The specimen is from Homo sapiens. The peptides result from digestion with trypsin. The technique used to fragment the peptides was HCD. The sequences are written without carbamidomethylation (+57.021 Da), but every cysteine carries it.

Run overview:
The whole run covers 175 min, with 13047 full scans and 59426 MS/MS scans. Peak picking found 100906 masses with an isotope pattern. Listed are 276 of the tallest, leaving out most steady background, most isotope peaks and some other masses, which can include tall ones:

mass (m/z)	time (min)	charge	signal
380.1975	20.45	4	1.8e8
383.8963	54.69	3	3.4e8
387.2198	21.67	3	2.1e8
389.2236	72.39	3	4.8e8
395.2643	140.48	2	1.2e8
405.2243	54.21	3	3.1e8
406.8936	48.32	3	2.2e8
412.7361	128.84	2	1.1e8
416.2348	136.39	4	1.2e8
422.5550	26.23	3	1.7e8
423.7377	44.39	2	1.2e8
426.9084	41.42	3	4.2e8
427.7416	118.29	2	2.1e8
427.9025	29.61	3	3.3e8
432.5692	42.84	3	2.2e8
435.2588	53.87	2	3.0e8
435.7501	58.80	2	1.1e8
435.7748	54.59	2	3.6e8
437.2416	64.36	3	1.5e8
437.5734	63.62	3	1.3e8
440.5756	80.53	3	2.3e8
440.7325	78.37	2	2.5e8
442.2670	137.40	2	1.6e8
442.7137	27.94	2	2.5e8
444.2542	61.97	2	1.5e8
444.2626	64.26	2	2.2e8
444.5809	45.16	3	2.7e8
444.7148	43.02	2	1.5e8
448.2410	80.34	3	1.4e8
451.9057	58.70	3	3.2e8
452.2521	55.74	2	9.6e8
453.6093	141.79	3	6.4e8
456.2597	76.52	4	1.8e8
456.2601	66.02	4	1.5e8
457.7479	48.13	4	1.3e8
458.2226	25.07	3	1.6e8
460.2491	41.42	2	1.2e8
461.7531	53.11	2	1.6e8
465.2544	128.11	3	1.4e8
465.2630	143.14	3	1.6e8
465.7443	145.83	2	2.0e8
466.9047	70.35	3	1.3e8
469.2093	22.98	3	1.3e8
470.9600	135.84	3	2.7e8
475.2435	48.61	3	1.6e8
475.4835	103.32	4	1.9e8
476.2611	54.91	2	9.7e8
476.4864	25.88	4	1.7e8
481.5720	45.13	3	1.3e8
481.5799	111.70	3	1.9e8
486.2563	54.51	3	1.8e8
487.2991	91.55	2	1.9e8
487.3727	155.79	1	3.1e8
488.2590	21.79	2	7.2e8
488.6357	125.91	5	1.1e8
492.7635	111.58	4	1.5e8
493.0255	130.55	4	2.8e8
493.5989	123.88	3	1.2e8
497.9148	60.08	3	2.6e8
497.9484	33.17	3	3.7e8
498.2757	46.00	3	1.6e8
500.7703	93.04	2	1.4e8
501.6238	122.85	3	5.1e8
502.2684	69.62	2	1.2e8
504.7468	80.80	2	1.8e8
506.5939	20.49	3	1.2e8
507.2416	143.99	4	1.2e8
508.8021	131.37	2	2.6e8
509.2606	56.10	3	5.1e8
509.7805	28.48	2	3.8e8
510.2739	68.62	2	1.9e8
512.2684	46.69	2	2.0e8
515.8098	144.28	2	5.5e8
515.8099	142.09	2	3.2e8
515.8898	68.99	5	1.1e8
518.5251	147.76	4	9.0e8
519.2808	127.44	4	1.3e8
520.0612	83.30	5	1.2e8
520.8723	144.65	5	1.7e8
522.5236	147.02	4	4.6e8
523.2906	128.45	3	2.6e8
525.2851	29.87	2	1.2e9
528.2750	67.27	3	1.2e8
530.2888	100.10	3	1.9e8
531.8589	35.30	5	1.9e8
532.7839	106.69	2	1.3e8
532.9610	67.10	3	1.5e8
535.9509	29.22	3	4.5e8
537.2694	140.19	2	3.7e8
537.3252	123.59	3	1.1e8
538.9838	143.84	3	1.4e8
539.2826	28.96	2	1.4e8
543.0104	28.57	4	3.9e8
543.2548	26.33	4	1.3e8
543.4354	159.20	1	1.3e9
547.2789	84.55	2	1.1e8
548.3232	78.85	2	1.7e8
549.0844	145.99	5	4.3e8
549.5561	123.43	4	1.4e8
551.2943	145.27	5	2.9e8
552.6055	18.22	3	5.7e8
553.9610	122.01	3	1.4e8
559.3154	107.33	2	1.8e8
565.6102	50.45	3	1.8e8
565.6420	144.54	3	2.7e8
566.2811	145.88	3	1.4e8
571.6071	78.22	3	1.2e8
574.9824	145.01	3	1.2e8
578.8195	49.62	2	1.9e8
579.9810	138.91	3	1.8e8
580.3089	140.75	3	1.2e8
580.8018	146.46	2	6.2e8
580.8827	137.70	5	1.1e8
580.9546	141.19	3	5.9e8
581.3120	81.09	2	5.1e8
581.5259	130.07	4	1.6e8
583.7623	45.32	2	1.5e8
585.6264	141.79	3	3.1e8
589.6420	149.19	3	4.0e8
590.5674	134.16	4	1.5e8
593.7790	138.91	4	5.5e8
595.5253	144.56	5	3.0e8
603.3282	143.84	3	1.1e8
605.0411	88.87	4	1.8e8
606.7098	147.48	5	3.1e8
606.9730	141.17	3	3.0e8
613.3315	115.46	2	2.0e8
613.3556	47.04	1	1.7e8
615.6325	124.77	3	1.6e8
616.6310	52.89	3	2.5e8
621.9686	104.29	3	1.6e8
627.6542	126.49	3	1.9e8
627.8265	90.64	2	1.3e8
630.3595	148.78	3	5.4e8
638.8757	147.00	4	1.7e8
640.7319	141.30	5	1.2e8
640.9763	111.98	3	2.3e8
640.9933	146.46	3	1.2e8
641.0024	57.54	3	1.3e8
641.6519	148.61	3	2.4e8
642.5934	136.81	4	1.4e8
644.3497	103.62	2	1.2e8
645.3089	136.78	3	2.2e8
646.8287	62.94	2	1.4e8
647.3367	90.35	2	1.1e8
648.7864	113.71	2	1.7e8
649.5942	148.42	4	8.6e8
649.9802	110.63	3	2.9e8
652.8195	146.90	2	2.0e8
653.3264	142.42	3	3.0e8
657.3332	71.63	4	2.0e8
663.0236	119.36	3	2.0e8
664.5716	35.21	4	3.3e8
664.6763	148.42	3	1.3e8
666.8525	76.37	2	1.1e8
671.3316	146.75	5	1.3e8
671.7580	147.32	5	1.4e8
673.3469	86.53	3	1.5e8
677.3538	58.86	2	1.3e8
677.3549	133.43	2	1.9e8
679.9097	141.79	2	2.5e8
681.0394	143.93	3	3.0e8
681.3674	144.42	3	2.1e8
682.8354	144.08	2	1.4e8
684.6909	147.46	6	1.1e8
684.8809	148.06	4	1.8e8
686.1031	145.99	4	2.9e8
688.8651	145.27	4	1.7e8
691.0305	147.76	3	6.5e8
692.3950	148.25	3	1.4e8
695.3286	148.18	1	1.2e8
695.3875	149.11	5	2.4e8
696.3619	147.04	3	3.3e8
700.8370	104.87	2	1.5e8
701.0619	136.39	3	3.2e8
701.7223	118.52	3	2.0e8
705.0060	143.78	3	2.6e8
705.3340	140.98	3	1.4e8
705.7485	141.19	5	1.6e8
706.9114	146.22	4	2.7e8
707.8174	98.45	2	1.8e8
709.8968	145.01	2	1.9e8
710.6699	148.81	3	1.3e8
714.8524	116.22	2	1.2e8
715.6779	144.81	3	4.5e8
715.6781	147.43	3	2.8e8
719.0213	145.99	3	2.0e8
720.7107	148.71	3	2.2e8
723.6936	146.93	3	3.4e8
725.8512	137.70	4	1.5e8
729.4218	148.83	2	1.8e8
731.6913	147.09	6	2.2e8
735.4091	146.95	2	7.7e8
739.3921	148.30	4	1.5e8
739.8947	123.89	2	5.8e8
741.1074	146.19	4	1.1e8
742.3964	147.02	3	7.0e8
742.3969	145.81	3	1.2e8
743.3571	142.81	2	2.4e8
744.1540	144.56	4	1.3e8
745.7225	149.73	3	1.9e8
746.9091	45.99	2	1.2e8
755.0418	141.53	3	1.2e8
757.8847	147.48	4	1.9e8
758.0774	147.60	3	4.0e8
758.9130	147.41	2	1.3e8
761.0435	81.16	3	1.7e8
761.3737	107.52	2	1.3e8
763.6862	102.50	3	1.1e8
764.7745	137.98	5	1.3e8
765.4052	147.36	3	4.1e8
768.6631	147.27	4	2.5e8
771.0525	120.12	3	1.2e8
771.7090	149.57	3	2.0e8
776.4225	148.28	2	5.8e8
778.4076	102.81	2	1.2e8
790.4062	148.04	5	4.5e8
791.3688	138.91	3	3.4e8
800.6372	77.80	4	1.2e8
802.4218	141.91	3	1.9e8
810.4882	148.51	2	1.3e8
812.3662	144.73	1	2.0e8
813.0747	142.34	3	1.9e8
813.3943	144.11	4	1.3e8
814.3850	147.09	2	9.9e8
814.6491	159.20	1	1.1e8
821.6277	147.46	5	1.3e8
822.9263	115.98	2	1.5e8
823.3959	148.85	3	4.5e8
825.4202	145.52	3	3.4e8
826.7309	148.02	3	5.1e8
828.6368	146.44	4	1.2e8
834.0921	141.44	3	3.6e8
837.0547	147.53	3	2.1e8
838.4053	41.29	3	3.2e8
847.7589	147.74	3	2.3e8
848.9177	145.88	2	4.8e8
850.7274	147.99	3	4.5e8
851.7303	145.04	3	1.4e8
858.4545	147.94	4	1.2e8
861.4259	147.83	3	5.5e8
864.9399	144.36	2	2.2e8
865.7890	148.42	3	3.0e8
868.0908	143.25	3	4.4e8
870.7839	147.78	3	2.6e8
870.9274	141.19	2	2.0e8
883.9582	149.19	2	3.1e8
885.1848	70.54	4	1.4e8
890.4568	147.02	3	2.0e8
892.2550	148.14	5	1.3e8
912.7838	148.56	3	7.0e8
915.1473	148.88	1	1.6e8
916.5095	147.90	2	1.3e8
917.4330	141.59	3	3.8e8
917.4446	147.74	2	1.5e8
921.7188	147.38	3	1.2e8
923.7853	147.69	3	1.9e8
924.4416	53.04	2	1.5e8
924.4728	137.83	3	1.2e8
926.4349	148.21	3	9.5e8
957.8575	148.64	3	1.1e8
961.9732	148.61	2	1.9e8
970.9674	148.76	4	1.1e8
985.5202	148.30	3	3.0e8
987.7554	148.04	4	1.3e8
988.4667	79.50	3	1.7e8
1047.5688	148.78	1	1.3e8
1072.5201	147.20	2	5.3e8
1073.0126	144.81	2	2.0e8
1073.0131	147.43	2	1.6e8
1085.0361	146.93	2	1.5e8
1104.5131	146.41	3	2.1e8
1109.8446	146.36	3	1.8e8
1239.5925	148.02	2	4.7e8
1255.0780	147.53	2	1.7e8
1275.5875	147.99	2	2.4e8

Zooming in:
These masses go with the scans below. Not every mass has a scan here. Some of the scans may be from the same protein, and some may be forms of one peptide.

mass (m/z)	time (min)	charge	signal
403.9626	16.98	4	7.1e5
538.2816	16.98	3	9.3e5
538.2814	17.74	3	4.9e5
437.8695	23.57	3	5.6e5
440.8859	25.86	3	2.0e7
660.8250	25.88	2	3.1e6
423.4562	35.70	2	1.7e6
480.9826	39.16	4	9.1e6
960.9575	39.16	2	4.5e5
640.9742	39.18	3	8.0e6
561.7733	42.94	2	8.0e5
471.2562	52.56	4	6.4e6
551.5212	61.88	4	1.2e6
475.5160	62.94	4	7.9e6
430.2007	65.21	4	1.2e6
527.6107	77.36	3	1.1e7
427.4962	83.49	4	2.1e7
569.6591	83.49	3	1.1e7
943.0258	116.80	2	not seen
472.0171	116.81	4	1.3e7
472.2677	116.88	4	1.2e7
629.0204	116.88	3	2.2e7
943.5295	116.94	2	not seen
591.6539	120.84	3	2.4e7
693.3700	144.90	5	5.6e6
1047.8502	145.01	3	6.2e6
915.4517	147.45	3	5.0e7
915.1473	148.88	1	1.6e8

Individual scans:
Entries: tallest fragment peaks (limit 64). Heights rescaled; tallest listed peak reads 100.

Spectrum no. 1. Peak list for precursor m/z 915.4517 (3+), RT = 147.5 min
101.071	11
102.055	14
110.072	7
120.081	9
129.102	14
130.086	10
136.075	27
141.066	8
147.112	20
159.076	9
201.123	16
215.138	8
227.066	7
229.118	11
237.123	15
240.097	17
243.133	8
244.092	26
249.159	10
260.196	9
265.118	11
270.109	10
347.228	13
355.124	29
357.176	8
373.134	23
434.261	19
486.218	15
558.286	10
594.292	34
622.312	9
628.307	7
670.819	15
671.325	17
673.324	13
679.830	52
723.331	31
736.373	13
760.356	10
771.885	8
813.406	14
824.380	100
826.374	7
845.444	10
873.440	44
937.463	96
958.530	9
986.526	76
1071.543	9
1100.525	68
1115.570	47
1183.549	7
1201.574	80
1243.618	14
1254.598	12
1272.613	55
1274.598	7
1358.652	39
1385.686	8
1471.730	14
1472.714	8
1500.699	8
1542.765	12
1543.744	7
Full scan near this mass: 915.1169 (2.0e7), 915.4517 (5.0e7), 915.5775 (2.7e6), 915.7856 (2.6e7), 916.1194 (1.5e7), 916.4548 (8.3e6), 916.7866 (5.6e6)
Rank 1: ASETQRSLLEQDLATYITECSSLK with an M+1 precursor (confident, 99%)
Protein: Citron Rho-interacting kinase (CIT, O14578)
Peak identities:
y7+: 824.380
y8+: 937.463
y10+: 1201.574
b9+: 986.526
y9+: 1100.525
y11+: 1272.613
b12++: 679.830
b10+: 1115.570
b8+: 873.440
b12+: 1358.652
y5+: 594.292
y6+: 723.331
internal EQD-H2O: 355.124
immonium Y: 136.075
internal QD: 244.092
internal EQD: 373.134
y1+: 147.112
y4+: 434.261
b12-H2O++ isotope: 671.325
internal SL: 201.123
internal TY-CO: 237.123
internal LEQD: 486.218
b12-H2O++: 670.819
y1-H2O+: 129.102
b15-H2O++: 813.406
b11+: 1243.618
b13+: 1471.730
immonium E: 102.055
b13++: 736.373
b6+: 673.324
y3+: 347.228
b14+: 1542.765
y11-H2O+: 1254.598
internal DL: 229.118
immonium Q: 101.071
internal TY: 265.118
b10++: 558.286
y1-NH3+: 130.086
b3-H2O+: 270.109
b7+: 760.356
a8+: 845.444
b11++: 622.312
y2+: 260.196
a9+: 958.530
b2+: 159.076
internal IT: 215.138
b14++: 771.885
internal LE: 243.133
y12+: 1385.686
b2-H2O+: 141.066
internal QDL: 357.176

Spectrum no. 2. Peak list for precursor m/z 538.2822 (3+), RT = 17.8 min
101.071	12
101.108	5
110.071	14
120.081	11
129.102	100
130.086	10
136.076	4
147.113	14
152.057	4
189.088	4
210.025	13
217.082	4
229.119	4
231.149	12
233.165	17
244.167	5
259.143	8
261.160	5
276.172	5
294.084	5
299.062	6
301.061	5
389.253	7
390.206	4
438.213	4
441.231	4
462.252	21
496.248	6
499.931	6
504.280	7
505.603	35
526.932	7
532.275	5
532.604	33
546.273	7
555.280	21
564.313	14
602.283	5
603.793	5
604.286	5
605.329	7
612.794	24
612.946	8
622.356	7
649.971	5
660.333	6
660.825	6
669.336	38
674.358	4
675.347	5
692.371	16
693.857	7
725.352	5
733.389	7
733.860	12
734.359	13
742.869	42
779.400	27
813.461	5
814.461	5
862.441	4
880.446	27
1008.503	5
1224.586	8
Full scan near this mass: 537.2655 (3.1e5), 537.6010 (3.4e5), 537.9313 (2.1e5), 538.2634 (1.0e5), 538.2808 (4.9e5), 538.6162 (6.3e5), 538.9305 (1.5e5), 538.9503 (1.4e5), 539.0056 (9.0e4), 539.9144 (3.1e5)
Rank 1: KFIDTQTSQSRSSK (confident, 99%)
Protein: Protein unc-13 homolog C (UNC13C, Q8NB66)
Peak identities:
y1-H2O+: 129.102
y13++: 742.869
y12++: 669.336
p-NH3+++: 532.604
y8+: 880.446
y7+: 779.400
y11++: 612.794
y10++: 555.280
internal FI-CO: 233.165
y6+: 692.371
y5+: 564.313
y1+: 147.113
y13-NH3++: 734.359
b13++: 733.860
immonium Q: 101.071
immonium F: 120.081
y1-NH3+: 130.086
y11+: 1224.586
b2-NH3+: 259.143
b5+: 605.329
b6+: 733.389
b4+: 504.280
y10-H2O++: 546.273
b3+: 389.253
y12-NH3++: 660.825
y9-NH3++: 496.248
y12-H2O++: 660.333
y11-NH3++: 604.286
y9+: 1008.503
y11-H2O++: 603.793
b13-NH3++: 725.352
b2+: 276.172
internal FI: 261.160
p-H2O+++: 532.275
a1+: 101.108
y6-NH3+: 675.347
y6-H2O+: 674.358
internal ID: 229.119
internal TS: 189.088
internal DT: 217.082
y7++: 390.206
y8-H2O+: 862.441

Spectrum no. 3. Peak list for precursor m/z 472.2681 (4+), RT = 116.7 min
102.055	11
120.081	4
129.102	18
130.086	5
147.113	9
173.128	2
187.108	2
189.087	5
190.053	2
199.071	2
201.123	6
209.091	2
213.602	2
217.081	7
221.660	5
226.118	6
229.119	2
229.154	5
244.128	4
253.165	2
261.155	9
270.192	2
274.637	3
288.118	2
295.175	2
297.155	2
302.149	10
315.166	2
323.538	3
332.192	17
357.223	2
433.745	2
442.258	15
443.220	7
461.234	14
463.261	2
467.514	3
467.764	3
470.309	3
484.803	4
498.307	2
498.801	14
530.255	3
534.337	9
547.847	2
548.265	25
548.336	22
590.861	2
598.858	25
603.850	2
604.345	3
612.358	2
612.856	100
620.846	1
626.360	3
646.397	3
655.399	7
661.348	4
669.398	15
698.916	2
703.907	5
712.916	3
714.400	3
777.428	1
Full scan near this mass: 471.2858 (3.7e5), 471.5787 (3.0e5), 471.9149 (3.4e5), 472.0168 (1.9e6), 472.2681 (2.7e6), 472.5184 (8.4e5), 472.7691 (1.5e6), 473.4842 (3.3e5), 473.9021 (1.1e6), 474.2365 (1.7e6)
Rank 1: IRSLEQRIVELSEANK with an M+1 precursor (confident, 99%)
Protein: Citron Rho-interacting kinase (CIT, O14578)
Peak identities:
b10++: 612.856
y5+: 548.265
b9++: 548.336
y1-H2O+: 129.102
y3+: 332.192
b7++: 442.258
b11++: 669.398
b8++: 498.801
y4+: 461.234
immonium E: 102.055
y2+: 261.155
y1+: 147.113
internal SE: 217.081
y4-H2O+: 443.220
internal SL: 201.123
b12-H2O++: 703.907
internal SE-CO: 189.087
y1-NH3+: 130.086
y6+: 661.348
y2-NH3+: 244.128
b12++: 712.916
y5++: 274.637
b4+: 470.309
b10-NH3++: 604.345
y5-H2O+: 530.255
p-H2O++++: 467.514
p-NH3++++: 467.764
b2-NH3+: 253.165
b10-H2O++: 603.850
internal VE: 229.119
internal SEA: 288.118
b7+++: 295.175
b7-NH3++: 433.745
internal SE-H2O: 199.071
b2+: 270.192
b3+: 357.223
internal SL-CO: 173.128
y3-NH3+: 315.166
b13++: 777.428

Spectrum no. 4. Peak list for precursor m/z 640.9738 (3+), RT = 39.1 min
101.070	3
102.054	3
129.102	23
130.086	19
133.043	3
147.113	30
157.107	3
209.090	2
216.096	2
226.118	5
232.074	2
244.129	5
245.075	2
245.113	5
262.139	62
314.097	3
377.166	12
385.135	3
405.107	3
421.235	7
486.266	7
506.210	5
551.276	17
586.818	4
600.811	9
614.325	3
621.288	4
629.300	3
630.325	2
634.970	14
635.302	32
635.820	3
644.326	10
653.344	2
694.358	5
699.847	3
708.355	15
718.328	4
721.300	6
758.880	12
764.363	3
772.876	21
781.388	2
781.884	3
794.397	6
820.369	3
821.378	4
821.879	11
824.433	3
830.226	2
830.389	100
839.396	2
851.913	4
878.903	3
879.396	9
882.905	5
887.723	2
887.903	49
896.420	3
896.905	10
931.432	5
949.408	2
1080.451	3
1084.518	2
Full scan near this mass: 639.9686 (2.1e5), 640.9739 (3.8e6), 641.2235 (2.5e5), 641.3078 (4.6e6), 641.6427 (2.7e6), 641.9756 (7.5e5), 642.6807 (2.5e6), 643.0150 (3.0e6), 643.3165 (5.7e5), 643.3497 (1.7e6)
Rank 1: RSLEQARMEVSQEDDK (confident, 99%)
Protein: Citron Rho-interacting kinase (CIT, O14578)
Peak identities:
b14++: 830.389
y2+: 262.139
b15++: 887.903
p-NH3+++: 635.302
y1+: 147.113
y1-H2O+: 129.102
b13++: 772.876
y1-NH3+: 130.086
b9++: 551.276
b12++: 708.355
p-H2O+++: 634.970
y3+: 377.166
b14-NH3++: 821.879
b11++: 644.326
b10++: 600.811
b15-NH3++: 879.396
b7++: 421.235
b4+: 486.266
y6+: 721.300
y2-H2O+: 244.129
y15++: 882.905
y2-NH3+: 245.113
y4+: 506.210
y12++: 718.328
b14-H2O++: 821.378
b15-H2O++: 878.903
y7+: 820.369
b13-NH3++: 764.363
b5+: 614.325
y9+: 1080.451
immonium Q: 101.070
immonium E: 102.054
b12-NH3++: 699.847
b7-NH3+: 824.433
y14++: 839.396
internal SQ: 216.096
b9-NH3+: 1084.518
y8+: 949.408
internal ED: 245.075

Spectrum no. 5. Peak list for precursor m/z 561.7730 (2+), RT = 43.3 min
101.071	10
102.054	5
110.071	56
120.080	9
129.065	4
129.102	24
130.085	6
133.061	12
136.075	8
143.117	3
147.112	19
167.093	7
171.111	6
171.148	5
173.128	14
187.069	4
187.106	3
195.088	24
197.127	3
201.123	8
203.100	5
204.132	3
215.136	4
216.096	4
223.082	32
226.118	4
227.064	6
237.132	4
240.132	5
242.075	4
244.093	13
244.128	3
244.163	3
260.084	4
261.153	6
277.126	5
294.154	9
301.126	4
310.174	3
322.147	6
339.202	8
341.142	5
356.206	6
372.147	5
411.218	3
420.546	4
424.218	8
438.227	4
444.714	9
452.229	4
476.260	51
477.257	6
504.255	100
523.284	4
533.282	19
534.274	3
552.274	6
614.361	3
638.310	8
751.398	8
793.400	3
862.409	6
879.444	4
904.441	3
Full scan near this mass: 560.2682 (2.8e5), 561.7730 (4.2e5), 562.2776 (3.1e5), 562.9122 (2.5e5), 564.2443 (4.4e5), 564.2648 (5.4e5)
Rank 1: DQQLDVYNK (confident, 99%)
Protein: Protein unc-13 homolog C (UNC13C, Q8NB66)
Peak identities:
y8++: 504.255
y1-H2O+: 129.102
y1+: 147.112
b2+: 244.093
immonium Q: 101.071
y5+: 638.310
immonium Y: 136.075
y6+: 751.398
y3+: 424.218
b7+: 862.409
y2+: 261.153
b2-NH3+: 227.064
y1-NH3+: 130.085
b3+: 372.147
a2+: 216.096
y7+: 879.444
y4+: 523.284
y2-NH3+: 244.128

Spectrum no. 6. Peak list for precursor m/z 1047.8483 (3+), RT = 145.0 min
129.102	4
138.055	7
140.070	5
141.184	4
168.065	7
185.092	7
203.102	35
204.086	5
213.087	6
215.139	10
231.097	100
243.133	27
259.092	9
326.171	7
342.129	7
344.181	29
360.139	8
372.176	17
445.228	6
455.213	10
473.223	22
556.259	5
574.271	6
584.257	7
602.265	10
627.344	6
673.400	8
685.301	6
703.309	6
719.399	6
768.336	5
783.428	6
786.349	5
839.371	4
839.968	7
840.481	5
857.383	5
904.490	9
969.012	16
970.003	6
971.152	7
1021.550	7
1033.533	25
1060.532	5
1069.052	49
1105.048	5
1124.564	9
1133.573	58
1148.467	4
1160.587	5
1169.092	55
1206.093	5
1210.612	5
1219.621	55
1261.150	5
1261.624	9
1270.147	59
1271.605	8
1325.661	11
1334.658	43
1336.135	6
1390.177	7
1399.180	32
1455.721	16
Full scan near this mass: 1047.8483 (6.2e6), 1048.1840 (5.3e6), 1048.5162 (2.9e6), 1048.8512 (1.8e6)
Rank 1: TELEETTAEAEEEIQALTAHRDEIQRK with an M+1 precursor (confident, 99%)
Protein: Citron Rho-interacting kinase (CIT, O14578)
Peak identities:
b2+: 231.097
y22++: 1270.147
y19++: 1133.573
y21++: 1219.621
y20++: 1169.092
y18++: 1069.052
y23++: 1334.658
a2+: 203.102
y24++: 1399.180
b3+: 344.181
internal EL: 243.133
y17++: 1033.533
b4+: 473.223
internal ELE: 372.176
y25++: 1455.721
y16++: 969.012
y23-H2O++: 1325.661
b5+: 602.265
b4-H2O+: 455.213
internal LT: 215.139
y22-NH3++: 1261.624
internal EE: 259.092
y19-H2O++: 1124.564
y15++: 904.490
y5+: 673.400
internal EET: 360.139
y14++: 839.968
y24-H2O++: 1390.177
internal EET-H2O: 342.129
b5-H2O+: 584.257
b3-H2O+: 326.171
b6-H2O+: 685.301
b2-H2O+: 213.087
y10++: 627.344
y12++: 719.399
a4+: 445.228
y13++: 783.428
b6+: 703.309
a5+: 574.271
y18-NH3++: 1060.532
b8-H2O+: 857.383
y20-NH3++: 1160.587
b7-H2O+: 786.349
y21-H2O++: 1210.612
y1-H2O+: 129.102

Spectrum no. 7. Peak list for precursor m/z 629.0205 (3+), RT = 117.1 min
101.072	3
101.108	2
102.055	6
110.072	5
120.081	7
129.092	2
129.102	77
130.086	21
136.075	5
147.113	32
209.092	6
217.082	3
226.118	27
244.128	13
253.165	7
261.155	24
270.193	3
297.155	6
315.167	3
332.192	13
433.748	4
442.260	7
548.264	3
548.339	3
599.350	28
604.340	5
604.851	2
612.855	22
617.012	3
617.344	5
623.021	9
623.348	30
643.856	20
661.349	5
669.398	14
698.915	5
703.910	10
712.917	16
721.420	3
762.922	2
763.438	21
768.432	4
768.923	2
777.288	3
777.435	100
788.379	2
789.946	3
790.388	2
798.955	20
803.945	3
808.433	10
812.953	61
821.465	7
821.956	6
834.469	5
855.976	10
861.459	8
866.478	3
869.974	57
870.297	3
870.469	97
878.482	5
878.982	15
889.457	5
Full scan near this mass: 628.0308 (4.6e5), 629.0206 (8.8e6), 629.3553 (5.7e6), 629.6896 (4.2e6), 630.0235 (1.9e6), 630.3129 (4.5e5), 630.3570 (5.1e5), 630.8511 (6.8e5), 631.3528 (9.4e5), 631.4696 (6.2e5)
Rank 1: IRSLEQRIVELSEANK (confident, 99%)
Protein: Citron Rho-interacting kinase (CIT, O14578)
Peak identities:
b13++: 777.435
b15++ isotope: 870.469
y1-H2O+: 129.102
b14++: 812.953
b15++: 869.974
y1+: 147.113
p-NH3+++: 623.348
b5+: 599.350
y2+: 261.155
b10++: 612.855
y1-NH3+: 130.086
y11++: 643.856
b12++: 712.917
b11++: 669.398
y3+: 332.192
y2-NH3+: 244.128
b12-H2O++: 703.910
y14++: 808.433
p-H2O+++: 623.021
b15-NH3++: 861.459
b2-NH3+: 253.165
b7++: 442.260
immonium E: 102.055
b10-NH3++: 604.340
y8+: 889.457
y6+: 661.349
b7-NH3++: 433.748
b13-H2O++: 768.432
b14-H2O++: 803.945
b7-NH3+: 866.478
y5+: 548.264
b2+: 270.193
y3-NH3+: 315.167
immonium Q: 101.072
internal SE: 217.082
b9++: 548.339
b13-NH3++: 768.923
y7+: 790.388
immonium K: 101.108

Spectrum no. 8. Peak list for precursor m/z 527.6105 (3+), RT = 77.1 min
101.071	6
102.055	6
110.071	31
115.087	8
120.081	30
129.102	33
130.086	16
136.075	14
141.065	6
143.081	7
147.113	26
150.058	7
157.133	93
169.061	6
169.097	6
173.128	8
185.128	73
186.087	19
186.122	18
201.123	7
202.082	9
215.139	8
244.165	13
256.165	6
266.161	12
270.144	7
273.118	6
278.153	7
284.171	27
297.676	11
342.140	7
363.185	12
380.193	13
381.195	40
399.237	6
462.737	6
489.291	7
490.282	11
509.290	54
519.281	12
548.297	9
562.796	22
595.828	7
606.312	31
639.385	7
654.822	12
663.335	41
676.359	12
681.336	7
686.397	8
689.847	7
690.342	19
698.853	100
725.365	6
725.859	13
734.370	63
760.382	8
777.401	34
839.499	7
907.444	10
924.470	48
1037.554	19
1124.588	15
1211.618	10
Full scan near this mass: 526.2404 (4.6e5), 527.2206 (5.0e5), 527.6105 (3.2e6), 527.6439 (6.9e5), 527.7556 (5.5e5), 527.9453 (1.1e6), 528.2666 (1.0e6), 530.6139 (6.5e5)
Rank 1: LAANSSLFTQRNMK (confident, 99%)
Protein: Citron Rho-interacting kinase (CIT, O14578)
Peak identities:
y12++: 698.853
a2+: 157.133
b2+: 185.128
y13++: 734.370
y7+: 924.470
y11++: 663.335
y6+: 777.401
y1-H2O+: 129.102
y10++: 606.312
immonium F: 120.081
y1+: 147.113
y9++: 562.796
y12-NH3++: 690.342
y8+: 1037.554
internal AN: 186.087
y1-NH3+: 130.086
y9+: 1124.588
y13-NH3++: 725.859
y8++: 519.281
y11-NH3++: 654.822
y5+: 676.359
y7-NH3+: 907.444
y10+: 1211.618
y4+: 548.297
internal NS: 202.082
internal AA-CO: 115.087
y6-NH3+: 760.382
internal SL-CO: 173.128
internal SL: 201.123
y2+: 278.153
y12-H2O++: 689.847
internal AA: 143.081
internal ANS: 273.118
y13-H2O++: 725.365
y7++: 462.737
b3+: 256.165
immonium Q: 101.071

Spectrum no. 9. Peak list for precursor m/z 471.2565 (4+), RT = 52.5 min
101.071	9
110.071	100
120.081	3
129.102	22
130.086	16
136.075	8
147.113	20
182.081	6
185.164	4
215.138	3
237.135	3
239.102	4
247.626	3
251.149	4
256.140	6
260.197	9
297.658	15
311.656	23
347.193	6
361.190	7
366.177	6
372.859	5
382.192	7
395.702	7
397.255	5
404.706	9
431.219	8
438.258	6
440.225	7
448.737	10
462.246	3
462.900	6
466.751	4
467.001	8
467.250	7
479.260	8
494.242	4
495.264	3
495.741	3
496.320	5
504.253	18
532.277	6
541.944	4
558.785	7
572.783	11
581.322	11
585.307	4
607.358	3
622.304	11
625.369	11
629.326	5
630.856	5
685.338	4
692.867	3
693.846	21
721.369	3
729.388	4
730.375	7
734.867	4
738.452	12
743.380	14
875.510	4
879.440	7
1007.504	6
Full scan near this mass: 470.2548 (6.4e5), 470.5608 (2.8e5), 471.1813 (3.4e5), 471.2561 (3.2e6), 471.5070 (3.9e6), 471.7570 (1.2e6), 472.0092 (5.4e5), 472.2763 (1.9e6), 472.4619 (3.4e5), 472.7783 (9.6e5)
Rank 1: HREAQVSAQHLEVHLK (confident, 99%)
Protein: Citron Rho-interacting kinase (CIT, O14578)
Peak identities:
immonium H: 110.071
b5++: 311.656
y1-H2O+: 129.102
b12++: 693.846
y1+: 147.113
b9++: 504.253
y1-NH3+: 130.086
b13++: 743.380
y6+: 738.452
y5+: 625.369
b5+: 622.304
y10++: 581.322
b10++: 572.783
b7++: 404.706
immonium Q: 101.071
y2+: 260.197
b8-H2O++: 431.219
p-NH3++++: 467.001
internal HLEV: 479.260
p-NH3++++ isotope: 467.250
b8++: 440.225
b6++: 361.190
b10+++: 382.192
b8+: 879.440
b7-H2O++: 395.702
b9+: 1007.504
b12+++: 462.900
internal EVH: 366.177
y7++: 438.258
b11++: 629.326
y3+: 397.255
y4+: 496.320
y11++: 630.856
b12-NH3++: 685.338
internal HL: 251.149
y7+: 875.510
p-H2O++++: 466.751
b4+: 494.242
b13-NH3++: 734.867
b6+: 721.369
b4++: 247.626
b9-NH3++: 495.741
y5-H2O+: 607.358
internal VH: 237.135

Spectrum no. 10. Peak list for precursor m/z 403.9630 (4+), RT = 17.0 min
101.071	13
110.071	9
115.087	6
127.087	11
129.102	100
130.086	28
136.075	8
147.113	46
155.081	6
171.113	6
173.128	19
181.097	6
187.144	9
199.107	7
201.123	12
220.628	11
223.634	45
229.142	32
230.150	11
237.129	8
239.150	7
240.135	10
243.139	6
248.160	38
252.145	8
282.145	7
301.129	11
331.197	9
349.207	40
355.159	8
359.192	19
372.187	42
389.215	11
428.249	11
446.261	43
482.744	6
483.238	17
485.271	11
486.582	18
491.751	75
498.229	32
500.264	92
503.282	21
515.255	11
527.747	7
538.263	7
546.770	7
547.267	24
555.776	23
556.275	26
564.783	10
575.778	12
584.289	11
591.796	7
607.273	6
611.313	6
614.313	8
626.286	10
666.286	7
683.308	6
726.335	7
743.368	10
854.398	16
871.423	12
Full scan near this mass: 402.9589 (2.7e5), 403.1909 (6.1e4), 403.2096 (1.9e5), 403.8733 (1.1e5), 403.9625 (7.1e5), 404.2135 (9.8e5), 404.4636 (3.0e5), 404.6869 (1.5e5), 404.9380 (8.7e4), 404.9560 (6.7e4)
Rank 1: KQDIPREDQGPTTK (confident, 99%)
Protein: Protein unc-13 homolog C (UNC13C, Q8NB66)
Peak identities:
y1-H2O+: 129.102
b8++: 491.751
y1+: 147.113
y4++: 223.634
y4+: 446.261
b3+: 372.187
y3+: 349.207
y2+: 248.160
internal PRED: 498.229
y1-NH3+: 130.086
y10-NH3++: 556.275
b9-NH3++: 547.267
b9++: 555.776
y5+: 503.282
b8-NH3++: 483.238
immonium Q: 101.071
b10-NH3++: 575.778
b4+: 485.271
y2-H2O+: 230.150
y4-H2O+: 428.249
internal GP-CO: 127.087
b10++: 584.289
y10++: 564.783
b2-NH3+: 240.135
internal PREDQ: 626.286
y3-H2O+: 331.197
y5++: 252.145
b3-NH3+: 355.159
y6-NH3+: 614.313
b2-H2O+: 239.150
internal PT: 199.107
b9-H2O++: 546.770
internal GP: 155.081
b4++: 243.139
internal PREDQG: 683.308
internal PT-H2O: 181.097
b8-H2O++: 482.744
internal PT-CO: 171.113

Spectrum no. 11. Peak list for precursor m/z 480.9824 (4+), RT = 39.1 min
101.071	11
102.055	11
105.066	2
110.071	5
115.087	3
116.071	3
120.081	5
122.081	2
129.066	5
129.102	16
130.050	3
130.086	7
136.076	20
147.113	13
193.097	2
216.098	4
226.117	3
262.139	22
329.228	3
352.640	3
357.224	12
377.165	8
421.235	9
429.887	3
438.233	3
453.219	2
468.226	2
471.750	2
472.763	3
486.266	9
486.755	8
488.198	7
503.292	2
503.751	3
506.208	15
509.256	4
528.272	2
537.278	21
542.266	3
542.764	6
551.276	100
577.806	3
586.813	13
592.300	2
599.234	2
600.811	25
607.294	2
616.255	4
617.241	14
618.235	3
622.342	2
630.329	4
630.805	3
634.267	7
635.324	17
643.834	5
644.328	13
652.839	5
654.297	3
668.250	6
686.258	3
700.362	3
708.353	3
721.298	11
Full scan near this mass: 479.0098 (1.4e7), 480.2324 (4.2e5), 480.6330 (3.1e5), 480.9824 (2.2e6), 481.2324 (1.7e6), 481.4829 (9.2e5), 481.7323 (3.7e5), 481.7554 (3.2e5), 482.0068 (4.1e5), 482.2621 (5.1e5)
The same neutral mass as scan 4, at another charge and at about the same time. Shared peaks include scan 4's b10++, b11++, b12++, y1+, y2+, y3+, y4+ and y6+.
Rank 1: RSLEQARMEVSQEDDK (confident, 99%)
Protein: Citron Rho-interacting kinase (CIT, O14578)
Peak identities:
b9++: 551.276
b10++: 600.811
y2+: 262.139
b11-H2O++: 635.324
y1-H2O+: 129.102
y4+: 506.208
y5-NH3+: 617.241
y1+: 147.113
b11++: 644.328
b3+: 357.224
immonium Q: 101.071
y6+: 721.298
immonium E: 102.055
b4+: 486.266
b7++: 421.235
y3+: 377.165
b8++: 486.755
y1-NH3+: 130.086
y5+: 634.267
y4-H2O+: 488.198
b9-NH3++: 542.764
internal SQ: 216.098
y5-H2O+: 616.255
b12++: 708.353
b11+++: 429.887
a3+: 329.228
b9-H2O++: 542.266
y6-NH3++: 352.640
y11++: 654.297
b10-NH3++: 592.300

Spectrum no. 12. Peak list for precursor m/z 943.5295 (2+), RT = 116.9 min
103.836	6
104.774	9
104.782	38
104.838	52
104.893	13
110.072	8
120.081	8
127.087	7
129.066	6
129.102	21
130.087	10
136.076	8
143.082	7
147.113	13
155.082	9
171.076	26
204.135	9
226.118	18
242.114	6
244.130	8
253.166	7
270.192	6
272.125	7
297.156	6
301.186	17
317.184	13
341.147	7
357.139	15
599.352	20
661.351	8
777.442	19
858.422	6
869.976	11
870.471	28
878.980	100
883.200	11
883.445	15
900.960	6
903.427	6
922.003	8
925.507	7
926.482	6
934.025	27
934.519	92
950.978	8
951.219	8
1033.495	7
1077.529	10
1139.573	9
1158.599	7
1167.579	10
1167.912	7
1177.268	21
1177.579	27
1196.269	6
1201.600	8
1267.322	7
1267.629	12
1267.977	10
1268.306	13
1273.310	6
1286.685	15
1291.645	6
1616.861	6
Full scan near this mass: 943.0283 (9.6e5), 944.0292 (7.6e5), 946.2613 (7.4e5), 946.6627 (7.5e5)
Rank 1: IRSLEQRIVELSEANK with an M+1 precursor (probable, 85%) / something else (unlikely, 15%)
Protein: Citron Rho-interacting kinase (CIT, O14578)
Peak identities:
p-NH3++: 934.519
b15++ isotope: 870.471
p-H2O++: 934.025
y1-H2O+: 129.102
b5+: 599.352
b13++: 777.442
y1+: 147.113
b15++: 869.976
y1-NH3+: 130.087
y6+: 661.351
y2-NH3+: 244.130
b2-NH3+: 253.166
b2+: 270.192

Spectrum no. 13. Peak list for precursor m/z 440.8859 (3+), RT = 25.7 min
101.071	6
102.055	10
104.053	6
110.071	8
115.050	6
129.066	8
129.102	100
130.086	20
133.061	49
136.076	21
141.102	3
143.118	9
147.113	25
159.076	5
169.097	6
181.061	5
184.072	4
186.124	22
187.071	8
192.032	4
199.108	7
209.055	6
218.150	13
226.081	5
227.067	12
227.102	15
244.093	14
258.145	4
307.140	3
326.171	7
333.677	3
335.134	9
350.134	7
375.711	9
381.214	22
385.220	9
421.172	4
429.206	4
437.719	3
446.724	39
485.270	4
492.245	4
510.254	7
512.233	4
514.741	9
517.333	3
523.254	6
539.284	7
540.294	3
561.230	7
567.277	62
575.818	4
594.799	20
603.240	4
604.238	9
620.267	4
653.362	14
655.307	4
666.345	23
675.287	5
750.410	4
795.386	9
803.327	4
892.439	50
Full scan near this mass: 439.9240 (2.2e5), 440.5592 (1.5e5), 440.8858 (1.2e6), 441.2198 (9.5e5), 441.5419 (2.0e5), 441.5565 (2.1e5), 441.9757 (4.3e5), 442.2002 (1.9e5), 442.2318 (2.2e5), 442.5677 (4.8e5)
Rank 1: DQGKPEVGEYAK (confident, 99%)
Protein: Citron Rho-interacting kinase (CIT, O14578)
Peak identities:
y1-H2O+: 129.102
y5+: 567.277
y8+: 892.439
y8++: 446.724
y1+: 147.113
y6+: 666.345
internal GK: 186.124
y3+: 381.214
immonium Y: 136.076
y1-NH3+: 130.086
y11-NH3++: 594.799
internal PE: 227.102
b2+: 244.093
y2+: 218.150
b2-NH3+: 227.067
immonium E: 102.055
y7+: 795.386
internal GE: 187.071
internal GEY: 350.134
internal PEV: 326.171
internal PE-CO: 199.108
y10++: 539.284
y4+: 510.254
immonium Q: 101.071
b2-H2O+: 226.081
internal GE-CO: 159.076
b4+: 429.206
y4-H2O+: 492.245
b6+: 655.307
internal PEVGE: 512.233
internal GEYA: 421.172
y6++: 333.677
y8-H2O++: 437.719

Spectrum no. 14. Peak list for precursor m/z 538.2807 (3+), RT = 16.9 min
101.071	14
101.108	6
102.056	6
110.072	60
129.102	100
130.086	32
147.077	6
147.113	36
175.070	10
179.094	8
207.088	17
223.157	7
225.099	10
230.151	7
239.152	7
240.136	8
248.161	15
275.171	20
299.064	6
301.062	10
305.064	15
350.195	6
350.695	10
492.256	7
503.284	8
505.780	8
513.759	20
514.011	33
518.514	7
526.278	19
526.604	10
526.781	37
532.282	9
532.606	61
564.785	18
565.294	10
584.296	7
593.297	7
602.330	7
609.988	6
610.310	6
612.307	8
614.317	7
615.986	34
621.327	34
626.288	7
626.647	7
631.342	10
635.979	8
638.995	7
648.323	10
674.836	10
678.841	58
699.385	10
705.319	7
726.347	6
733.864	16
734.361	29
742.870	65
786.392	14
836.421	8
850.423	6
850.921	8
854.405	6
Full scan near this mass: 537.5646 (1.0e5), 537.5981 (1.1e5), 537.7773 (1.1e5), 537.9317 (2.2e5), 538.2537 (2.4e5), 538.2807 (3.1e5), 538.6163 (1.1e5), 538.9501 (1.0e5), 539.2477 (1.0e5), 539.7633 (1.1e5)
The same neutral mass as scan 10, in a different charge state and at about the same time. Recurring here: that scan's b10++, y1+, y2+, y5+ and y10++.
Rank 1: KQDIPREDQGPTTK (confident, 99%)
Protein: Protein unc-13 homolog C (UNC13C, Q8NB66)
Peak identities:
y1-H2O+: 129.102
y13++: 742.870
p-NH3+++: 532.606
y12++: 678.841
y1+: 147.113
y11++: 621.327
y1-NH3+: 130.086
y13-NH3++: 734.361
y10++: 564.785
b13++: 733.864
y2+: 248.161
immonium Q: 101.071
y6+: 631.342
b5-NH3+: 565.294
p-H2O+++: 532.282
b2-NH3+: 240.136
y5+: 503.284
b2-H2O+: 239.152
y2-H2O+: 230.151
internal PREDQ: 626.288
b10++: 584.296
y6-NH3+: 614.317
immonium E: 102.056
a1+: 101.108

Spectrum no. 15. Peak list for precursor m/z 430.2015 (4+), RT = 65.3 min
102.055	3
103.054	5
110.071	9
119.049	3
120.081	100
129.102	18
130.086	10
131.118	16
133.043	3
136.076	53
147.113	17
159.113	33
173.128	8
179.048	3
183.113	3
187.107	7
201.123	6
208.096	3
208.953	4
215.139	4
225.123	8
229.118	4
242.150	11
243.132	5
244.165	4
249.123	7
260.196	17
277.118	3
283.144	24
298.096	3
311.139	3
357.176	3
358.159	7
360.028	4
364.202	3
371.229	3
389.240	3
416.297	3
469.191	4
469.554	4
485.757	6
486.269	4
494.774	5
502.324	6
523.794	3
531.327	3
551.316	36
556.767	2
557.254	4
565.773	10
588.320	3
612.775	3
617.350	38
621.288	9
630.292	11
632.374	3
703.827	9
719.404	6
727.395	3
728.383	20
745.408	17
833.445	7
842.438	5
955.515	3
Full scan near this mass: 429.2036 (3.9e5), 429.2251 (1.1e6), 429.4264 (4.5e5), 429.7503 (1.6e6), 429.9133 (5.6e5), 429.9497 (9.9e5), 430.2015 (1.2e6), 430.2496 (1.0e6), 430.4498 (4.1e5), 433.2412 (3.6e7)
Rank 1: FYFECHNSTDRIK with an M+1 precursor (confident, 99%)
Protein: Protein unc-13 homolog C (UNC13C, Q8NB66)
Peak identities:
immonium F: 120.081
immonium Y: 136.076
a2+: 283.144
y1-H2O+: 129.102
y2+: 260.196
y1+: 147.113
y10++: 630.292
y9++: 565.773
y1-NH3+: 130.086
y11++: 703.827
immonium H: 110.071
y10-H2O++: 621.288
internal FE-CO: 249.123
y7+: 833.445
y8++: 485.757
y6+: 719.404
y9-NH3++: 557.254
y11+++: 469.554
internal TDRI: 486.269
y5+: 632.374
y3+: 416.297
immonium E: 102.055
immonium C(cam): 133.043
internal CH: 298.096
internal FE: 277.118
b2+: 311.139
y4+: 531.327
y9-H2O++: 556.767

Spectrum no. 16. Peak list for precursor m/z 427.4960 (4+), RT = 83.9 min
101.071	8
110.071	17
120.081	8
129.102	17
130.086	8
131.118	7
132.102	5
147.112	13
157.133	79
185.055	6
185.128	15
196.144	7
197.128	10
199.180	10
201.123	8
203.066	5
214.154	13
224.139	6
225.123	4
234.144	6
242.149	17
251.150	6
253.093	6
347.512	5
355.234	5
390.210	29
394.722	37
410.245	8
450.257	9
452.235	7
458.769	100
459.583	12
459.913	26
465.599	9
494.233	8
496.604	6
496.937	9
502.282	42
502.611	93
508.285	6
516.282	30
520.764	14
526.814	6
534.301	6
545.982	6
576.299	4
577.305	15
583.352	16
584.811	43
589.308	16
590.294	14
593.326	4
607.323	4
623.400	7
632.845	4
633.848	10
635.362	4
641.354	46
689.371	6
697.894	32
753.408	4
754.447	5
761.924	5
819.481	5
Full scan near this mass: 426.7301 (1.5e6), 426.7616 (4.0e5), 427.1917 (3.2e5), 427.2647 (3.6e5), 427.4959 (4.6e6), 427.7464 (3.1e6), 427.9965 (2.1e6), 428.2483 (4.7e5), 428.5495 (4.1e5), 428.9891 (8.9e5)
Rank 1: ALQLLHDIREQSRK (confident, 99%)
Protein: Citron Rho-interacting kinase (CIT, O14578)
Peak identities:
y7++: 458.769
a2+: 157.133
y10++: 641.354
y9++: 584.811
y11++: 697.894
y8++: 516.282
y9+++: 390.210
y1-H2O+: 129.102
immonium H: 110.071
internal LQ: 242.149
b2+: 185.128
y1+: 147.112
internal LQ-CO: 214.154
y11+++: 465.599
y7-NH3++: 450.257
immonium Q: 101.071
y1-NH3+: 130.086
internal LH: 251.150
internal HD: 253.093
y13+++: 545.982
y12+++: 508.285
internal LQL: 355.234
y12++: 761.924
y10-NH3++: 632.845
y9-NH3++: 576.299
y12-NH3++: 753.408

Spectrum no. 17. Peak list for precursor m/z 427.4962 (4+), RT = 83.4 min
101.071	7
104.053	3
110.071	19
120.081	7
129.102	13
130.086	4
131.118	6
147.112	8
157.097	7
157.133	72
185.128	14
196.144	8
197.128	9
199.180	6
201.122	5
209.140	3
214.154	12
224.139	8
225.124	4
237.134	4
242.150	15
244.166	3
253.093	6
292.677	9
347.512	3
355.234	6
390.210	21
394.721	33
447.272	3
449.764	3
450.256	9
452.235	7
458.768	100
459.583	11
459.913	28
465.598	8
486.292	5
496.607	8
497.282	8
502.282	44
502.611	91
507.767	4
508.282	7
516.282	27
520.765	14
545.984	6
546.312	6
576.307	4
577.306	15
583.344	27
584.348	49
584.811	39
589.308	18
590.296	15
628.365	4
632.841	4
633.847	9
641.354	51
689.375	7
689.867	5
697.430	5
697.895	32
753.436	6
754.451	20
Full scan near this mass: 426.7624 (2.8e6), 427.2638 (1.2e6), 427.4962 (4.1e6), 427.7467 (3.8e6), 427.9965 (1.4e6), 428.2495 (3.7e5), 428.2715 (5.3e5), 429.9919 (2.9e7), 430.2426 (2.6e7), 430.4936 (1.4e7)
The same precursor as scan 16. Shared peaks include that scan's y8++, y9++, y9+++, y10++, y11++, y11+++, y12+++ and y13+++.
Rank 1: ALQLLHDIREQSRK (confident, 99%)
Protein: Citron Rho-interacting kinase (CIT, O14578)
Peak identities:
y7++: 458.768
a2+: 157.133
y10++: 641.354
y9++: 584.811
y11++: 697.895
y8++: 516.282
y9+++: 390.210
immonium H: 110.071
internal LQ: 242.150
b2+: 185.128
y1-H2O+: 129.102
internal LQ-CO: 214.154
y7-NH3++: 450.256
y1+: 147.112
y11+++: 465.598
y12+++: 508.282
immonium Q: 101.071
y13+++: 545.984
internal LQL: 355.234
internal HD: 253.093
y1-NH3+: 130.086
y8-NH3++: 507.767
y10-NH3++: 632.841
y7-H2O++: 449.764

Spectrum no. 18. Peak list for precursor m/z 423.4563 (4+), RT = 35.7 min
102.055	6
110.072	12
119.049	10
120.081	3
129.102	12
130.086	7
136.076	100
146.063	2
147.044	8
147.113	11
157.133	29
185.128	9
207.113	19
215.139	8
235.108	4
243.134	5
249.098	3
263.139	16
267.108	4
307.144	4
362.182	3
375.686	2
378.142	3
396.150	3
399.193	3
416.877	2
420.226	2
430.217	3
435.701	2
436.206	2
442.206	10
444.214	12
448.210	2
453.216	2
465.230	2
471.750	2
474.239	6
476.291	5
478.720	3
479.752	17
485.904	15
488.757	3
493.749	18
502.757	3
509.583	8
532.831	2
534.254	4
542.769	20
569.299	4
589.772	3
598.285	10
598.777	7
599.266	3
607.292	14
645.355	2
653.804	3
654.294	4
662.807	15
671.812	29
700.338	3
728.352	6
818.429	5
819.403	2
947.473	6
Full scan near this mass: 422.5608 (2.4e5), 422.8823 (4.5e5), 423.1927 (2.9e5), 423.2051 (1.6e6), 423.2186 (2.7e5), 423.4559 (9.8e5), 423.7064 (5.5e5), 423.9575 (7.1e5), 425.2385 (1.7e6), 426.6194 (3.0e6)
Rank 1: YALEEHENQRLCK with an M+1 precursor (confident, 99%)
Protein: Protein unc-13 homolog C (UNC13C, Q8NB66)
Peak identities:
immonium Y: 136.076
y10++: 671.812
internal AL-CO: 157.133
y8++: 542.769
a2+: 207.113
y10-H2O++: 662.807
y11+++: 485.904
y9++: 607.292
immonium H: 110.072
y1-H2O+: 129.102
y1+: 147.113
y9-H2O++: 598.285
internal AL: 185.128
internal LE-CO: 215.139
y12+++: 509.583
y9-NH3++: 598.777
y1-NH3+: 130.086
y7+: 947.473
y11++: 728.352
y7++: 474.239
immonium E: 102.055
y6+: 818.429
internal LE: 243.134
b2+: 235.108
y2+: 307.144
internal EH: 267.108
y8-NH3++: 534.254
internal EEH: 396.150
internal EH-H2O: 249.098
internal EEH-H2O: 378.142
y8+++: 362.182
y10+++: 448.210
y7-H2O++: 465.230
y3+: 420.226

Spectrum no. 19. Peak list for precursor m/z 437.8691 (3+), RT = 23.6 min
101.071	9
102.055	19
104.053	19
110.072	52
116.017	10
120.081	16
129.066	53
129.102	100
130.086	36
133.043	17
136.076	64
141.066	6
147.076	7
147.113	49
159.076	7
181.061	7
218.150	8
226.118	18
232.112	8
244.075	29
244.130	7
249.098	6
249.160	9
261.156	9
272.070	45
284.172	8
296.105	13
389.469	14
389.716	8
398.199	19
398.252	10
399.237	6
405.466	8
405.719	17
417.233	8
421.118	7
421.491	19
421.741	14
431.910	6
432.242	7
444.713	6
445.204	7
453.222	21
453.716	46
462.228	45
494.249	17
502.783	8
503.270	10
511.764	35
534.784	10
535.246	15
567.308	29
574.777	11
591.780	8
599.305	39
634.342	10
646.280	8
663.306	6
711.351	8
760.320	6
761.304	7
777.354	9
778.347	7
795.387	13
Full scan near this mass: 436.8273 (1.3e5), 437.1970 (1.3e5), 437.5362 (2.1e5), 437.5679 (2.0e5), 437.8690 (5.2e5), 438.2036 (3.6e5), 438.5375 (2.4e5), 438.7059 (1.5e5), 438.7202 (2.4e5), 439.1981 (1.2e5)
Rank 1: ECVQCRAFNK (confident, 99%)
Protein: Integrin beta-1 (ITGB1, P05556)
Peak identities:
y1-H2O+: 129.102
y1+: 147.113
y7-NH3++: 453.716
b2-H2O+: 272.070
y7++: 462.228
y1-NH3+: 130.086
y8++: 511.764
a1+: 102.055
y6++: 398.199
immonium C(cam): 133.043
immonium F: 120.081
internal CRAF: 535.246
y6+: 795.387
y2+: 261.156
immonium Q: 101.071
y9++: 591.780
y2-NH3+: 244.130

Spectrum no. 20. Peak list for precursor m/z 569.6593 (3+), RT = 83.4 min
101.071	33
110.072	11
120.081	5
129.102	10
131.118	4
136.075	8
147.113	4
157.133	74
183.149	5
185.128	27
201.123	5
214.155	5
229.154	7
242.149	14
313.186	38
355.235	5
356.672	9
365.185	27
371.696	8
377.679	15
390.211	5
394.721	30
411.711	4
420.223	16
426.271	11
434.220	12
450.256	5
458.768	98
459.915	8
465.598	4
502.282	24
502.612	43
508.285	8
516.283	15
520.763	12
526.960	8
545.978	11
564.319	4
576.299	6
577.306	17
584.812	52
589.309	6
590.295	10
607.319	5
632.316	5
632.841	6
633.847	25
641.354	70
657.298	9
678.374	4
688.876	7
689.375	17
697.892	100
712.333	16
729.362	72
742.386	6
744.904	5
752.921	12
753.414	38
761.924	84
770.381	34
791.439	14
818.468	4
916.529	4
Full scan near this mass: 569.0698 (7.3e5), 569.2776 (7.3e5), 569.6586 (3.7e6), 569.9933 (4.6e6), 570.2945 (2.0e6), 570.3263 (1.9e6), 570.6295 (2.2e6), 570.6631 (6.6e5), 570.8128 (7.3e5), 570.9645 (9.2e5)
The same neutral mass as scan 17, in a different charge state and at about the same time. Recurring here: that scan's y7++, y8++, y9++, y10++, y11++, y11+++, y12+++ and y13+++.
Rank 1: ALQLLHDIREQSRK (confident, 99%)
Protein: Citron Rho-interacting kinase (CIT, O14578)
Peak identities:
y11++: 697.892
y7++: 458.768
y12++: 761.924
a2+: 157.133
y10++: 641.354
y9++: 584.812
y12-NH3++: 753.414
b3+: 313.186
immonium Q: 101.071
b2+: 185.128
y8++: 516.283
internal LQ: 242.149
b7+: 791.439
y12-H2O++: 752.921
immonium H: 110.072
b4+: 426.271
y13+++: 545.978
y1-H2O+: 129.102
y12+++: 508.285
y9-NH3++: 576.299
y10-NH3++: 632.841
internal LQ-CO: 214.155
y7-NH3++: 450.256
internal LQL: 355.235
y13++: 818.468
y7+: 916.529
y11+++: 465.598
y1+: 147.113

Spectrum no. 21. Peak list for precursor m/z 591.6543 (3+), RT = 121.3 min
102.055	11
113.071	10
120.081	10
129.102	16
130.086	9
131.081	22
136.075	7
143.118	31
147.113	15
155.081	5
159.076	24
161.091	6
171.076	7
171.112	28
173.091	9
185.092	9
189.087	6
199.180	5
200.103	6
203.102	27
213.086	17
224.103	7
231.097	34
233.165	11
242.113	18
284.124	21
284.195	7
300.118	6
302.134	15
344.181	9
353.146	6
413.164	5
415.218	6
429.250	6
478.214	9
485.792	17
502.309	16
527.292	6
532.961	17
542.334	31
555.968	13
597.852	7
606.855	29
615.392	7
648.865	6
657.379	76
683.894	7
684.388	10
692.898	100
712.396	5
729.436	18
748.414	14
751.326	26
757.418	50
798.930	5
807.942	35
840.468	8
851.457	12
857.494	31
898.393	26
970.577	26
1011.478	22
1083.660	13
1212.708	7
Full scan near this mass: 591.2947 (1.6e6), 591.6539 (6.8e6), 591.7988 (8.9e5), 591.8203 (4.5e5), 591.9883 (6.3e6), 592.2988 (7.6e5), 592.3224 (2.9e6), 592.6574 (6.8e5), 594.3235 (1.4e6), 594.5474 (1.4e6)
Rank 1: ASTEATELLQNIRQAK (confident, 99%)
Protein: Citron Rho-interacting kinase (CIT, O14578)
Peak identities:
y12++: 692.898
y11++: 657.379
y13++: 757.418
y14++: 807.942
internal TE: 231.097
y9++: 542.334
y7+: 857.494
y10++: 606.855
internal TE-CO: 203.102
y8+: 970.577
b2+: 159.076
a2+: 131.081
internal TEA-H2O: 284.124
b3-H2O+: 242.113
y6+: 729.436
y8++: 485.792
internal TE-H2O: 213.086
y4+: 502.309
y1-H2O+: 129.102
y1+: 147.113
internal TEA: 302.134
y13-H2O++: 748.414
y9+: 1083.660
y15++: 851.457
immonium E: 102.055
y12-NH3++: 684.388
y1-NH3+: 130.086
internal AT: 173.091
internal TEL: 344.181
y7-NH3+: 840.468
y12-H2O++: 683.894
internal ST-H2O: 171.076
y10-H2O++: 597.852
y5+: 615.392
y10+: 1212.708
y11-NH3++: 648.865
internal QA: 200.103
internal ATEL: 415.218
y7++: 429.250
internal ST: 189.087
internal ST-CO: 161.091
internal AT-H2O: 155.081
y14-H2O++: 798.930

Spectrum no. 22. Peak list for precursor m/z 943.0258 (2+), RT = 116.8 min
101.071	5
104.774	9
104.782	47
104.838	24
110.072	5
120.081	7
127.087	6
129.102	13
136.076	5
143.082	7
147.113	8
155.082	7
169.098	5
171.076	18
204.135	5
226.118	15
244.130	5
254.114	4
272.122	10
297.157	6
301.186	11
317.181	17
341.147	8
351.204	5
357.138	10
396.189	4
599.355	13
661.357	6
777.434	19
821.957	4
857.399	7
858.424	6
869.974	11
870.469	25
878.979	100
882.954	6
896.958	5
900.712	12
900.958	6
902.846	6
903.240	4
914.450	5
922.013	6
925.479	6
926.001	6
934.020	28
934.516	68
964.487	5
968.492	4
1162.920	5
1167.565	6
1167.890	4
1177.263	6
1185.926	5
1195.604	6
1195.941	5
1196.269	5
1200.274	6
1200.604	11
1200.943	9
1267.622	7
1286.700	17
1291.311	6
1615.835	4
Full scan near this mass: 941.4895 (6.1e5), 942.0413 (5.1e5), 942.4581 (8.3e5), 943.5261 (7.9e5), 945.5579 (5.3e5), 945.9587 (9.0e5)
The same neutral mass as scan 7, in a different charge state and at about the same time. The peaks in common include that scan's b5+, b13++, b15++, y1+ and y6+.
Rank 1: IRSLEQRIVELSEANK (probable, 90%)
Protein: Citron Rho-interacting kinase (CIT, O14578)
Peak identities:
p-NH3++: 934.516
p-H2O++: 934.020
b13++: 777.434
y11+: 1286.700
b5+: 599.355
y1-H2O+: 129.102
b15++: 869.974
y1+: 147.113
y6+: 661.357
immonium Q: 101.071
y2-NH3+: 244.130
y14+: 1615.835

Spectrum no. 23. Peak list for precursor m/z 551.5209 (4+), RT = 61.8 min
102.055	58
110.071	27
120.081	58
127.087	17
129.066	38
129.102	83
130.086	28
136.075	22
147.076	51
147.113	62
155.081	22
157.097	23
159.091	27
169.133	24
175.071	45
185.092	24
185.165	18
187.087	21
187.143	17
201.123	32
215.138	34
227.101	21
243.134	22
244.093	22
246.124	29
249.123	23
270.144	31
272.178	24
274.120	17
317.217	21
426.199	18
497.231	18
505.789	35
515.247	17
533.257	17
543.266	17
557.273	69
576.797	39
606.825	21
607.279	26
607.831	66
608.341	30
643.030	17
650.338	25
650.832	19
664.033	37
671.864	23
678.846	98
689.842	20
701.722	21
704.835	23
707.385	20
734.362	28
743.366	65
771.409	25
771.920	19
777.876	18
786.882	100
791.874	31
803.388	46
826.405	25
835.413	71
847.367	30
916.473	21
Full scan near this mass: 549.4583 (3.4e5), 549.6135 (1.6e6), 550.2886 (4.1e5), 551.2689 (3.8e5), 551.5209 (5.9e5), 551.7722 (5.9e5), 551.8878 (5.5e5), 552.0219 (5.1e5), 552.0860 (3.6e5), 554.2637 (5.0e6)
Rank 1: SSSSLAPSEGSSDGERTLHGLK with an M+1 precursor (probable, 90%)
Protein: Protein unc-13 homolog C (UNC13C, Q8NB66)
Peak identities:
y15++: 786.882
y13++: 678.846
y1-H2O+: 129.102
y16++: 835.413
y16+++: 557.273
y14++: 743.366
y1+: 147.113
immonium E: 102.055
a2+: 147.076
b2+: 175.071
y9++: 505.789
internal TL: 215.138
internal SL: 201.123
y14-H2O++: 734.362
y1-NH3+: 130.086
immonium H: 110.071
y16-H2O++: 826.405
y12++: 650.338
internal PS: 185.092
internal PS-CO: 157.097
b3-H2O+: 244.093
y11++: 606.825
y3+: 317.217
y15-H2O++: 777.876
b6-H2O+: 515.247
internal TL-CO: 187.143
b6+: 533.257

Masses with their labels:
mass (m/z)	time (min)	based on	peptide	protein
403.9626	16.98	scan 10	KQDIPREDQGPTTK	UNC13C
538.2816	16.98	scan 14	KQDIPREDQGPTTK	UNC13C
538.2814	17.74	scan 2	KFIDTQTSQSRSSK	UNC13C
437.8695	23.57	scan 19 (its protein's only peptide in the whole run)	ECVQCRAFNK	ITGB1 (rests on one peptide)
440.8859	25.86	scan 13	DQGKPEVGEYAK	CIT
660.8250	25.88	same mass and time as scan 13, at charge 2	DQGKPEVGEYAK	CIT
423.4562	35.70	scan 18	YALEEHENQRLCK with an M+1 precursor	UNC13C
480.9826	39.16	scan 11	RSLEQARMEVSQEDDK	CIT
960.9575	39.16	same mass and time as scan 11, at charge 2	RSLEQARMEVSQEDDK	CIT
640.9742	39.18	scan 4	RSLEQARMEVSQEDDK	CIT
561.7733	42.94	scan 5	DQQLDVYNK	UNC13C
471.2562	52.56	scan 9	HREAQVSAQHLEVHLK	CIT
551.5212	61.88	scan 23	SSSSLAPSEGSSDGERTLHGLK with an M+1 precursor	UNC13C
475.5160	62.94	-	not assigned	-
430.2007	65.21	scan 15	FYFECHNSTDRIK with an M+1 precursor	UNC13C
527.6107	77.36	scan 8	LAANSSLFTQRNMK	CIT
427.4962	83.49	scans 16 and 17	ALQLLHDIREQSRK	CIT
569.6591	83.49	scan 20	ALQLLHDIREQSRK	CIT
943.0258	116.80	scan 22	IRSLEQRIVELSEANK	CIT
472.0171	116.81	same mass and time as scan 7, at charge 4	IRSLEQRIVELSEANK	CIT
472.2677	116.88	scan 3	IRSLEQRIVELSEANK with an M+1 precursor	CIT
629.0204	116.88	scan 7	IRSLEQRIVELSEANK	CIT
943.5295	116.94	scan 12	IRSLEQRIVELSEANK with an M+1 precursor	CIT
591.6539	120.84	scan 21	ASTEATELLQNIRQAK	CIT
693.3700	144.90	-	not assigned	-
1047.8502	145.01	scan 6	TELEETTAEAEEEIQALTAHRDEIQRK with an M+1 precursor	CIT
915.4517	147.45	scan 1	ASETQRSLLEQDLATYITECSSLK with an M+1 precursor	CIT
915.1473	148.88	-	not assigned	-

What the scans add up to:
- Scans 1, 3, 4, 6, 7, 8, 9, 11, 12, 13, 16, 17, 20, 21 and 22: 9 peptides of Citron Rho-interacting kinase (CIT, O14578). These scans cover residues 495-548, 615-626, 651-666, 700-715, 774-803 and 909-935 of its 2027 residues.
- Scans 2, 5, 10, 14, 15, 18 and 23: 6 peptides of Protein unc-13 homolog C (UNC13C, Q8NB66). These scans cover residues 156-177, 685-693, 1271-1283, 1574-1587, 1641-1653 and 2027-2040 of its 2214 residues.